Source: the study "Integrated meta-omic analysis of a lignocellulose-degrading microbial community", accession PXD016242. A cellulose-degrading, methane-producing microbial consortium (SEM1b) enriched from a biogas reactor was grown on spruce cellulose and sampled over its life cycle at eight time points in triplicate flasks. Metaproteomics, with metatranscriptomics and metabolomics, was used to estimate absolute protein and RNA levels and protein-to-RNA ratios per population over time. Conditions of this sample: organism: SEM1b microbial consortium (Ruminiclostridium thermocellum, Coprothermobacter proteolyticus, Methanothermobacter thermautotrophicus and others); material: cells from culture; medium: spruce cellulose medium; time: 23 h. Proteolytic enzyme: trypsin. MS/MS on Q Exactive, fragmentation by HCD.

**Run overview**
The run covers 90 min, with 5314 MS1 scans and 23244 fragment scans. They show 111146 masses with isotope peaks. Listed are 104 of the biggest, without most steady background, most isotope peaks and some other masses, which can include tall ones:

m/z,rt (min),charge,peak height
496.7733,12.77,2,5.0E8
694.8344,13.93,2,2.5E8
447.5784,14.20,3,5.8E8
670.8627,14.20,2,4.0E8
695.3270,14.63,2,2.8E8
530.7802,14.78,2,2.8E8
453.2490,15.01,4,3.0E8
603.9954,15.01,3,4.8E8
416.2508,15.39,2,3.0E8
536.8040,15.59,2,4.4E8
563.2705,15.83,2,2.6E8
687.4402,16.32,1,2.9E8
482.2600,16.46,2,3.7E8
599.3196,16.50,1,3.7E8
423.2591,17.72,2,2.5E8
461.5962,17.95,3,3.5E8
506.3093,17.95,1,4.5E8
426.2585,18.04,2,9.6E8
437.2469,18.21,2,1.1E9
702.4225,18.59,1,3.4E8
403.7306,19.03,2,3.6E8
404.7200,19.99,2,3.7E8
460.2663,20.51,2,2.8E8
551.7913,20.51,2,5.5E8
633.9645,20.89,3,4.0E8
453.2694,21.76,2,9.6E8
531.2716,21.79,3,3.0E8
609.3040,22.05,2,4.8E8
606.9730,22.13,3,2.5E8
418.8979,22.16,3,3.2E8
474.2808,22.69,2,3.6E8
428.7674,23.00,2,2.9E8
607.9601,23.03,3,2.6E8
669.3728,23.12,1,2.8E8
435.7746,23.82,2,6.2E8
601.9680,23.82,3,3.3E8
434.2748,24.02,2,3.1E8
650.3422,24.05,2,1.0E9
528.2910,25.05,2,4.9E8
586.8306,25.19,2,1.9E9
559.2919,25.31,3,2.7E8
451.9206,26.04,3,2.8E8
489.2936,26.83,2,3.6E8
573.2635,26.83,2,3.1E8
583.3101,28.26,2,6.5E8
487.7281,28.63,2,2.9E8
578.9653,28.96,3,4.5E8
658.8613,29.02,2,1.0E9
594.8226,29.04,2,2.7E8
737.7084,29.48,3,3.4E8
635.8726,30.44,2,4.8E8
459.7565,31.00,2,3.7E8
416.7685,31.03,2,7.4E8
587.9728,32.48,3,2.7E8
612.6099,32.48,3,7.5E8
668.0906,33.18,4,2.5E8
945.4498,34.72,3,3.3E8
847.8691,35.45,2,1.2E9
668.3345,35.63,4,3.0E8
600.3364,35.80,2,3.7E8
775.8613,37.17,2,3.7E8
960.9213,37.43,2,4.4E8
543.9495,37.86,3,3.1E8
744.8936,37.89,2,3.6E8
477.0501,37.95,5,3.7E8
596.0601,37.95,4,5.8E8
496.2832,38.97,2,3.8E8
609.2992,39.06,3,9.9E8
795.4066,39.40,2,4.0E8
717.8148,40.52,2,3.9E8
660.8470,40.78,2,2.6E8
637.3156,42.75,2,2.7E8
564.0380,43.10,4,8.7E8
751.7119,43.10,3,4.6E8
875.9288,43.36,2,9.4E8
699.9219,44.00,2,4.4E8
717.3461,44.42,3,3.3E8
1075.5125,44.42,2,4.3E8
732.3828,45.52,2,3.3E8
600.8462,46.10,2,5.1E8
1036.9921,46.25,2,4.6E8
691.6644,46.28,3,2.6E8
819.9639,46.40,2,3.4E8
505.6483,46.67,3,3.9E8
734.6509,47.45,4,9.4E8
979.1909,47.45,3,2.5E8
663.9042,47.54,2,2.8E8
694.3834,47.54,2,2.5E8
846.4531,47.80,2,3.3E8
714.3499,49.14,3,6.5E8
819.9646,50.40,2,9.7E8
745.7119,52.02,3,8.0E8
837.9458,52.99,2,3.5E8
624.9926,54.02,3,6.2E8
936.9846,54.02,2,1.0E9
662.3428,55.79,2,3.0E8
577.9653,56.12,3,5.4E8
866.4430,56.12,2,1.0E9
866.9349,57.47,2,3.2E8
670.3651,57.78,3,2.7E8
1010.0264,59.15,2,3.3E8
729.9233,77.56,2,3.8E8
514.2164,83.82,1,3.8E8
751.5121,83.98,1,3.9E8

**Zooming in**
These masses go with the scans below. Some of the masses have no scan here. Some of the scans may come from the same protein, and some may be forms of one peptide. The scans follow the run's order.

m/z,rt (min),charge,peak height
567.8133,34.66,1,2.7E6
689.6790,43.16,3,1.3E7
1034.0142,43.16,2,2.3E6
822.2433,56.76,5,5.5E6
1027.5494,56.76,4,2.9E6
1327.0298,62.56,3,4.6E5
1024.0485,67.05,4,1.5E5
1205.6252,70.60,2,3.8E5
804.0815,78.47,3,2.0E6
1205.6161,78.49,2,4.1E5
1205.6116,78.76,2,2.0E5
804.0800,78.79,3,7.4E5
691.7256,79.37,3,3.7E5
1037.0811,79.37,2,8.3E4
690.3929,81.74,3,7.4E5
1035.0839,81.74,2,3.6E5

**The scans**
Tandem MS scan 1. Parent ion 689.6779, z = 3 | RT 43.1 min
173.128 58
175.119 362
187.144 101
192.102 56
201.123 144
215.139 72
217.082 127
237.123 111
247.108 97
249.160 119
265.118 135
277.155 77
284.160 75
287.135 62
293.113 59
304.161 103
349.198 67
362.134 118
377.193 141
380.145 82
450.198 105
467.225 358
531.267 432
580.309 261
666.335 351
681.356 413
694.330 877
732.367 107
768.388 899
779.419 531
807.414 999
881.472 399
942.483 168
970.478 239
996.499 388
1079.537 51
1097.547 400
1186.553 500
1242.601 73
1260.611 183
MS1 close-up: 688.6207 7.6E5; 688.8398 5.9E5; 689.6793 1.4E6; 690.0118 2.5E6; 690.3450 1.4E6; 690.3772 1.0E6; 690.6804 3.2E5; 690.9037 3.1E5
Peaks accounted for:
173.128  LS-CO internal
175.119  y1
187.144  TI-CO internal
201.123  LS internal
215.139  TI internal
217.082  TD internal
237.123  YT-CO internal
247.108  YT-H2O internal
249.160  YL-CO internal
265.118  YT internal
277.155  YL internal
287.135  y2-NH3
293.113  YE internal
304.161  y2
349.198  a3
362.134  YTD-H2O internal
377.193  b3
380.145  YTD internal
450.198  y3-NH3
467.225  y3
531.267  b5
580.309  y4
666.335  a6
681.356  y5
694.330  b6
768.388  y6
779.419  a7
807.414  b7
881.472  y7
942.483  a8
970.478  b8
996.499  y8
1079.537  y9-H2O
1097.547  y9
1186.553  b10
1242.601  y10-H2O
1260.611  y10
Shortlist:
* RGYPGYLYTDLSTIYER: 0.99
From: V-type ATP synthase beta chain (atpB, F4LR49, Tepidanaerobacter acetatoxydans)

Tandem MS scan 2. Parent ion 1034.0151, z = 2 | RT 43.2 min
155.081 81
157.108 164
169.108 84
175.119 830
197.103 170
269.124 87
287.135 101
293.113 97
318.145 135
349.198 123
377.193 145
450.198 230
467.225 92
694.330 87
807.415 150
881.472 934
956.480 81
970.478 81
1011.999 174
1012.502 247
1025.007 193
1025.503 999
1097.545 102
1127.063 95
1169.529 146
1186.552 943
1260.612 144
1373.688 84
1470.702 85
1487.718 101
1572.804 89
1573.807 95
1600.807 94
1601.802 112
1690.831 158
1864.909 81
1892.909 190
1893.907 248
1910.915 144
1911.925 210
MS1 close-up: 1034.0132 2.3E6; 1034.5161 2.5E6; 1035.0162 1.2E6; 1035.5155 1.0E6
The same neutral mass as scan 1, in a different charge state and at about the same time. The peaks in common include scan 1's b7, b8, b10, y1, y3, y7, y9 and y10.
Peaks accounted for:
155.081  PG internal
157.108  y1-H2O
175.119  y1
197.103  b2-NH3
287.135  y2-NH3
293.113  YE internal
318.145  GYP internal
349.198  a3
377.193  b3
450.198  y3-NH3
467.225  y3
694.330  b6
807.415  b7
881.472  y7
970.478  b8
1025.007  prec-H2O++
1025.503  prec-NH3++
1097.545  y9
1169.529  b10-NH3
1186.552  b10
1260.612  y10
1373.688  y11
1470.702  b13-NH3
1487.718  b13
1572.804  a14
1573.807  a14 M+1
1600.807  b14
1601.802  b14 M+1
1690.831  y14
1864.909  a16
1892.909  b16
1893.907  b16 M+1
1910.915  y16
1911.925  y16 M+1
Shortlist:
* RGYPGYLYTDLSTIYER: 0.99
From: V-type ATP synthase beta chain (atpB, F4LR49, Tepidanaerobacter acetatoxydans)

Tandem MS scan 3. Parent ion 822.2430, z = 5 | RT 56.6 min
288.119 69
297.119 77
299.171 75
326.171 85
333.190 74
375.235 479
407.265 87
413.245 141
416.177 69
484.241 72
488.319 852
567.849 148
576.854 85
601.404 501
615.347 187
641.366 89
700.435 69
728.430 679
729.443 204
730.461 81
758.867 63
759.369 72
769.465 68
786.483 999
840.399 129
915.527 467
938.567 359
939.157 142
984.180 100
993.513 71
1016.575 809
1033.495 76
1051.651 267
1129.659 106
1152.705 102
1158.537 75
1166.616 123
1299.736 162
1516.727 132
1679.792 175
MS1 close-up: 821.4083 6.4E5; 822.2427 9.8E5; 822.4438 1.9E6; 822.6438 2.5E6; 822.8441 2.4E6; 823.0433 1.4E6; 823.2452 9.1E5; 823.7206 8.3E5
Peaks accounted for: none made
Shortlist: no peptide assigned

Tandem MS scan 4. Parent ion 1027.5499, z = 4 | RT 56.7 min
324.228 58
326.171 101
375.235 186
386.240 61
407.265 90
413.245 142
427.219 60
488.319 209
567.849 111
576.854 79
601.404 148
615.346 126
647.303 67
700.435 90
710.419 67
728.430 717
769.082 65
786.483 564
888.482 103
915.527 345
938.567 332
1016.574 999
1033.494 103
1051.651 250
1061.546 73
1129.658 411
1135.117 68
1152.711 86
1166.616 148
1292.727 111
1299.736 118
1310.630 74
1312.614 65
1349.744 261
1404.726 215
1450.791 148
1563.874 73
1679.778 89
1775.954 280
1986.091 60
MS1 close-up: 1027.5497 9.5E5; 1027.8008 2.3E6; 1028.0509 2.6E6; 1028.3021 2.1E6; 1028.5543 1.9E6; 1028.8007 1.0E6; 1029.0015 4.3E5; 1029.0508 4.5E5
Peaks accounted for: none made
Shortlist: no peptide assigned

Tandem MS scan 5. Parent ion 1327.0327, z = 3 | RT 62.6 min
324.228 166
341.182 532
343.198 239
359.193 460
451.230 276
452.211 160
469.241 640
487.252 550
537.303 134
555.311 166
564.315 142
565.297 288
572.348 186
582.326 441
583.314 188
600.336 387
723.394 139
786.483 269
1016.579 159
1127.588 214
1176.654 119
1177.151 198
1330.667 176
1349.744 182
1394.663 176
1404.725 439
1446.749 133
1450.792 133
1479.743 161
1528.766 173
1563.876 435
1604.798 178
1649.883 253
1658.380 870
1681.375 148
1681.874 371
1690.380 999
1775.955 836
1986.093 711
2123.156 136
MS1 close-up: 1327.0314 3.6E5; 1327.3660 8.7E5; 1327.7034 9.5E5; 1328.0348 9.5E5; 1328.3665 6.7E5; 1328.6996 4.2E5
Peaks accounted for: none made
Shortlist: unidentified

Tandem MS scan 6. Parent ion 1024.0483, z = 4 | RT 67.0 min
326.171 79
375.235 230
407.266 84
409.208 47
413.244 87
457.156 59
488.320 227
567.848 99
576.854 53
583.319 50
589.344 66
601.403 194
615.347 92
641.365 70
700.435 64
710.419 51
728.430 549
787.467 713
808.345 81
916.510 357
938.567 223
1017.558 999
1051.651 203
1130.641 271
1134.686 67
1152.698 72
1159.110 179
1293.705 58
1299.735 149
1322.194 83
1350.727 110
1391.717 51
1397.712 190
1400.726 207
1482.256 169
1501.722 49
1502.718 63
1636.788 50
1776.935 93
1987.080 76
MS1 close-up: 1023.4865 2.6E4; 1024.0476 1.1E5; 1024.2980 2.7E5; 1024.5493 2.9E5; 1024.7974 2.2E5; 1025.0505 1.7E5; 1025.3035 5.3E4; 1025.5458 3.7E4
Peaks accounted for:
326.171  IPD internal
375.235  y3
413.244  b8++
457.156  PEDD internal
488.320  y4
567.848  b11-H2O++
576.854  b11++
615.347  b6
641.365  b12-H2O++
700.435  a7
710.419  b7-H2O
728.430  b7
938.567  b9
1051.651  b10
1134.686  b11-H2O
1152.698  b11
1299.735  b12
1397.712  y25++
Shortlist:
* KGSITQIPILTM[Oxidation]PEDDKTHPIPDLTGYITEGQVILSR: 0.90
From: V-type ATP synthase beta chain (atpB, F4LR49, Tepidanaerobacter acetatoxydans)

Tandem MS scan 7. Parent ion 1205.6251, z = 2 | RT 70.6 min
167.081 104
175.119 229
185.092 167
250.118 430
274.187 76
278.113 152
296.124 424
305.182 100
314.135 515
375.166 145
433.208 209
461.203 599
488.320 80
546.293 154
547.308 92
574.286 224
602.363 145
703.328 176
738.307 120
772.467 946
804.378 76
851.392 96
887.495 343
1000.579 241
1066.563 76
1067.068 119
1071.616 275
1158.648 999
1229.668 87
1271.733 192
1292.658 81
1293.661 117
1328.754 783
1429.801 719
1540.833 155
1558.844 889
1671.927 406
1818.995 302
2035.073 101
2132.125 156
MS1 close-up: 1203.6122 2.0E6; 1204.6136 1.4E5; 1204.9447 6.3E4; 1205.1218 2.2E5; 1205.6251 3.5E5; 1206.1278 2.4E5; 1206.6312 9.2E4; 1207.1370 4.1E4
Peaks accounted for:
167.081  PS-H2O internal
175.119  y1
185.092  PS internal
274.187  y2
296.124  PSE-H2O internal
314.135  PSE internal
461.203  PSEF internal
488.320  y4
574.286  PSEFI internal
602.363  y5
703.328  PSEFIQ[Deamidated] internal
772.467  y7
887.495  y8
1000.579  y9
1066.563  y20++
1067.068  y20++ M+1
1071.616  y10
1158.648  y11
1271.733  y12
1328.754  y13
1429.801  y14
1540.833  y15-H2O
1558.844  y15
1671.927  y16
1818.995  y17
2035.073  y19
2132.125  y20
Shortlist:
* DYPSEFIQ[Deamidated]TGISAIDGLNTLVR: 0.90
From: V-type ATP synthase beta chain (atpB, F4LR49, Tepidanaerobacter acetatoxydans)

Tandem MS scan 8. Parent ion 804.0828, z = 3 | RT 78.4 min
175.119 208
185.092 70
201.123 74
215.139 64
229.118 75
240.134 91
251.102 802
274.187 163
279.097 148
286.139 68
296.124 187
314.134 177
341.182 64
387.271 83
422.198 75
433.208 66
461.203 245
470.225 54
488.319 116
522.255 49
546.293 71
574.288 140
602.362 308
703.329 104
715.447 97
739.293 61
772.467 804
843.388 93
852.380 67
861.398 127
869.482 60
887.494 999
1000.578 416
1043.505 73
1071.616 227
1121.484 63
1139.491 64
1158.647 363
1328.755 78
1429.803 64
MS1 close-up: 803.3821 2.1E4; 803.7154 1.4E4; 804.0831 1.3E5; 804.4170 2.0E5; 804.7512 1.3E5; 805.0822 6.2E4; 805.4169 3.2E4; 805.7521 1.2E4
Peaks accounted for:
175.119  y1
185.092  PS internal
201.123  IS internal
215.139  TL internal
229.118  ID internal
251.102  a2
274.187  y2
279.097  b2
286.139  IDG internal
296.124  PSE-H2O internal
314.134  PSE internal
387.271  y3
461.203  PSEF internal
488.319  y4
574.288  PSEFI internal
602.362  y5
715.447  y6
739.293  b6
772.467  y7
852.380  b7
869.482  y8-H2O
887.494  y8
1000.578  y9
1071.616  y10
1121.484  b10-NH3
1158.647  y11
1328.755  y13
1429.803  y14
Shortlist:
* DYPSEFIQTGISAIDGLNTLVR via the M+1 peak: 0.70
* DYPSEFIQ[Deamidated]TGISAIDGLNTLVR: 0.15
Deamidation and a 13C precursor both add about 1 Da.
From: V-type ATP synthase beta chain (atpB, F4LR49, Tepidanaerobacter acetatoxydans)

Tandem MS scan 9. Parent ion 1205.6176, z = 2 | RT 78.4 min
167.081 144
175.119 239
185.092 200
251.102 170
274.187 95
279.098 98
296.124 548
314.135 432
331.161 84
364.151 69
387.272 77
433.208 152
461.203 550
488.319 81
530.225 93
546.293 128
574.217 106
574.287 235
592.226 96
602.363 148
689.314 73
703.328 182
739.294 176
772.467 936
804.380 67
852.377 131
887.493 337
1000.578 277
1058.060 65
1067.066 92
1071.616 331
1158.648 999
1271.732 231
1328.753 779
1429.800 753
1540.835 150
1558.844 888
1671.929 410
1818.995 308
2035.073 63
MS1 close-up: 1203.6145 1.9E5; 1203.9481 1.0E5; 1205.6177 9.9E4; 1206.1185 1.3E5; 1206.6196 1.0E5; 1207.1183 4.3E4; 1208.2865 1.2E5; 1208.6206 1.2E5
The same precursor as scan 7, but 8 min later. Shared peaks include scan 7's y11, y12, y13, y14, y15, y16, y17 and y19.
Peaks accounted for:
167.081  PS-H2O internal
175.119  y1
185.092  PS internal
251.102  a2
274.187  y2
279.098  b2
296.124  PSE-H2O internal
314.135  PSE internal
364.151  SEF internal
387.272  y3
461.203  PSEF internal
488.319  y4
574.217  b5-H2O
574.287  PSEFI internal
592.226  b5
602.363  y5
703.328  PSEFIQ[Deamidated] internal
739.294  b6
772.467  y7
852.377  b7
887.493  y8
1000.578  y9
1058.060  y20-NH3++
1071.616  y10
1158.648  y11
1271.732  y12
1328.753  y13
1429.800  y14
1540.835  y15-H2O
1558.844  y15
1671.929  y16
1818.995  y17
2035.073  y19
Shortlist:
* DYPSEFIQ[Deamidated]TGISAIDGLNTLVR: 0.99
From: V-type ATP synthase beta chain (atpB, F4LR49, Tepidanaerobacter acetatoxydans)

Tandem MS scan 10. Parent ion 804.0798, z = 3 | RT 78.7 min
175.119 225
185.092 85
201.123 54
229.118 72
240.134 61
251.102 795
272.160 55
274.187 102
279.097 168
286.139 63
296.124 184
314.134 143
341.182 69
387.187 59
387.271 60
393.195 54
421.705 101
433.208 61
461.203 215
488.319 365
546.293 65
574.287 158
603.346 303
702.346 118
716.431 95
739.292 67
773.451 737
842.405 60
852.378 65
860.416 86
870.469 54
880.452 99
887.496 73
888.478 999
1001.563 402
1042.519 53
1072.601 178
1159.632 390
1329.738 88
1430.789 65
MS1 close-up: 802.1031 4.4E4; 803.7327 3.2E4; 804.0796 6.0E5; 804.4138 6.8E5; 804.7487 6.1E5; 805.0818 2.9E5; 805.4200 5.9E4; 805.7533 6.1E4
The same neutral mass as scan 9, in a different charge state and at about the same time. A modification may sit on another residue here, which would move the fragments between the two sites. Shared peaks include that scan's b2, b6, b7, y1, y2, y3 and y4.
Peaks accounted for:
175.119  y1
185.092  PS internal
201.123  IS internal
229.118  ID internal
251.102  a2
272.160  TGI internal
274.187  y2
279.097  b2
286.139  IDG internal
296.124  PSE-H2O internal
314.134  PSE internal
387.187  SAID internal
387.271  y3
461.203  PSEF internal
488.319  y4
574.287  PSEFI internal
603.346  y5
702.346  PSEFIQ internal
716.431  y6
739.292  b6
773.451  y7
852.378  b7
870.469  y8-H2O
888.478  y8
1001.563  y9
1072.601  y10
1159.632  y11
1329.738  y13
1430.789  y14
Shortlist:
* DYPSEFIQTGISAIDGLN[Deamidated]TLVR: 0.99
From: V-type ATP synthase beta chain (atpB, F4LR49, Tepidanaerobacter acetatoxydans)

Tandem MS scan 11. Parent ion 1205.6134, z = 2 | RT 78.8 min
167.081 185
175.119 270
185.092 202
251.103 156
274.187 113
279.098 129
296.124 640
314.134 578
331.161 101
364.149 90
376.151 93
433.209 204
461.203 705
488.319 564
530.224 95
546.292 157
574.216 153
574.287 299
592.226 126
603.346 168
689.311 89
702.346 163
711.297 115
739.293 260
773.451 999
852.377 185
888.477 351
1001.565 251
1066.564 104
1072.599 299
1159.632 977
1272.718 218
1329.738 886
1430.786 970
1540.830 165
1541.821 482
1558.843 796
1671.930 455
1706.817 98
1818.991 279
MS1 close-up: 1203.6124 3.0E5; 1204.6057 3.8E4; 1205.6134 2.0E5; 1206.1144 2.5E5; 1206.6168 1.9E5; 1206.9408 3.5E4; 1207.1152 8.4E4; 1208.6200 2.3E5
The same neutral mass as scan 10, at another charge and at about the same time. Shared peaks include scan 10's y5, y7, y8, y9, y10, y11, y13 and y14.
Peaks accounted for:
167.081  PS-H2O internal
175.119  y1
185.092  PS internal
251.103  a2
274.187  y2
279.098  b2
296.124  PSE-H2O internal
314.134  PSE internal
364.149  SEF internal
376.151  b3
461.203  PSEF internal
488.319  y4
574.216  b5-H2O
574.287  PSEFI internal
592.226  b5
603.346  y5
702.346  PSEFIQ internal
711.297  a6
739.293  b6
773.451  y7
852.377  b7
888.477  y8
1001.565  y9
1066.564  y20++
1072.599  y10
1159.632  y11
1272.718  y12
1329.738  y13
1430.786  y14
1540.830  y15-H2O
1541.821  y15-NH3
1558.843  y15
1671.930  y16
1818.991  y17
Shortlist:
* DYPSEFIQTGISAIDGLN[Deamidated]TLVR: 0.99
From: V-type ATP synthase beta chain (atpB, F4LR49, Tepidanaerobacter acetatoxydans)

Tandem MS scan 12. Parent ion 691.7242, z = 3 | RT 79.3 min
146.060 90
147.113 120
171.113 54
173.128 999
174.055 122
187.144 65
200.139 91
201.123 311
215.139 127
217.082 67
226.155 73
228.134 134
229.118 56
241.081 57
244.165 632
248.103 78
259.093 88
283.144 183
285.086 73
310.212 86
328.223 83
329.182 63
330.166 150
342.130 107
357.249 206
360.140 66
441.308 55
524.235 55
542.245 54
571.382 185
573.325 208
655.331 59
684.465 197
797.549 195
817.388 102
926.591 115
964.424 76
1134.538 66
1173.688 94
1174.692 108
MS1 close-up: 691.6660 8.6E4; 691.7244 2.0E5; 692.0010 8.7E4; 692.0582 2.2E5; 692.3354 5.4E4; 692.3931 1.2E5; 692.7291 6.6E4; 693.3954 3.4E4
Peaks accounted for:
147.113  y1
171.113  LG internal
173.128  a2
187.144  TL-CO internal
200.139  LN-CO internal
201.123  b2
215.139  TL internal
226.155  y2-H2O
228.134  LN internal
241.081  EE-H2O internal
244.165  y2
248.103  GW[Trp->Kynurenin] internal
259.093  EE internal
310.212  LLT-H2O internal
328.223  LLT internal
329.182  TLN internal
330.166  b3
342.130  EET-H2O internal
357.249  y3
360.140  EET internal
441.308  LLTI internal
542.245  b5-H2O
571.382  y5
655.331  b6-H2O
684.465  y6
797.549  y7
926.591  y8
1173.688  y10
1174.692  y10 M+1
Shortlist:
* SIEETLNLGW[Trp->Kynurenin]ELLTILPK: 0.85
* something else: 0.15
From: V-type ATP synthase beta chain (atpB, F4LR49, Tepidanaerobacter acetatoxydans)

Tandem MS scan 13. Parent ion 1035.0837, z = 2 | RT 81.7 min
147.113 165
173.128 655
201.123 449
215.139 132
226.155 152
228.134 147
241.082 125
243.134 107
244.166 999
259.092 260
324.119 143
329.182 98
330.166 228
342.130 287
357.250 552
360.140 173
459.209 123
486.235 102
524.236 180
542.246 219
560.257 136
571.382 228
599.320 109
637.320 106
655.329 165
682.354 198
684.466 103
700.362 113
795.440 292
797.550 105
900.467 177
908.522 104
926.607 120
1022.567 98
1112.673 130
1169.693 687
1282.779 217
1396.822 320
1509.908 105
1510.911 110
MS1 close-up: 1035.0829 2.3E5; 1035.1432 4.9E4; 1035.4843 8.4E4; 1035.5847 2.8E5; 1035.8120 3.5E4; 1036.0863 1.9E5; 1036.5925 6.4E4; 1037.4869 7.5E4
Compared with scan 12, the neutral mass is about 4.00 Da lighter. The peaks in common include scan 12's b2, b3, y1, y2, y3, y5, y6 and y7. Moved by the same mass: that scan's y10 to 1169.693.
Peaks accounted for:
147.113  y1
173.128  a2
201.123  b2
215.139  TL internal
226.155  y2-H2O
228.134  LN internal
241.082  EE-H2O internal
243.134  IE internal
244.166  y2
259.092  EE internal
329.182  TLN internal
330.166  b3
342.130  EET-H2O internal
357.250  y3
360.140  EET internal
459.209  b4
486.235  LGWE internal
542.246  b5-H2O
560.257  b5
571.382  y5
655.329  b6-H2O
684.466  y6
797.550  y7
900.467  b8
1112.673  y9
1169.693  y10
1282.779  y11
1396.822  y12
1509.908  y13
1510.911  y13 M+1
Shortlist:
* SIEETLNLGWELLTILPK: 0.99
From: V-type ATP synthase beta chain (atpB, F4LR49, Tepidanaerobacter acetatoxydans)

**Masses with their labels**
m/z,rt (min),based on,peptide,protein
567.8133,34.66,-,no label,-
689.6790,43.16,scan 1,RGYPGYLYTDLSTIYER,atpB
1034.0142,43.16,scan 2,RGYPGYLYTDLSTIYER,atpB
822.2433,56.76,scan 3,no label,-
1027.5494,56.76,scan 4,no label,-
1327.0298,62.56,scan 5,no label,-
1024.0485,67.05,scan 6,KGSITQIPILTM[Oxidation]PEDDKTHPIPDLTGYITEGQVILSR,atpB
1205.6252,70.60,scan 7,DYPSEFIQ[Deamidated]TGISAIDGLNTLVR,atpB
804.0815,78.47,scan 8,DYPSEFIQTGISAIDGLNTLVR via the M+1 peak (uncertain),atpB
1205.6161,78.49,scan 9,DYPSEFIQ[Deamidated]TGISAIDGLNTLVR,atpB
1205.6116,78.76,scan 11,DYPSEFIQTGISAIDGLN[Deamidated]TLVR,atpB
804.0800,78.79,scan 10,DYPSEFIQTGISAIDGLN[Deamidated]TLVR,atpB
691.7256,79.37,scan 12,SIEETLNLGW[Trp->Kynurenin]ELLTILPK,atpB
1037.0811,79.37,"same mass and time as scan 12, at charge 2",SIEETLNLGW[Trp->Kynurenin]ELLTILPK,atpB
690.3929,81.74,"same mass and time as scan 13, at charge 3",SIEETLNLGWELLTILPK,atpB
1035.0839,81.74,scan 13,SIEETLNLGWELLTILPK,atpB

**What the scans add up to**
- Scans 1, 2, 6, 7, 8, 9, 10, 11, 12 and 13: 4 peptides of V-type ATP synthase beta chain (atpB, F4LR49, Tepidanaerobacter acetatoxydans). These scans cover residues 122-143, 271-287, 295-331 and 422-439 of its 460 residues.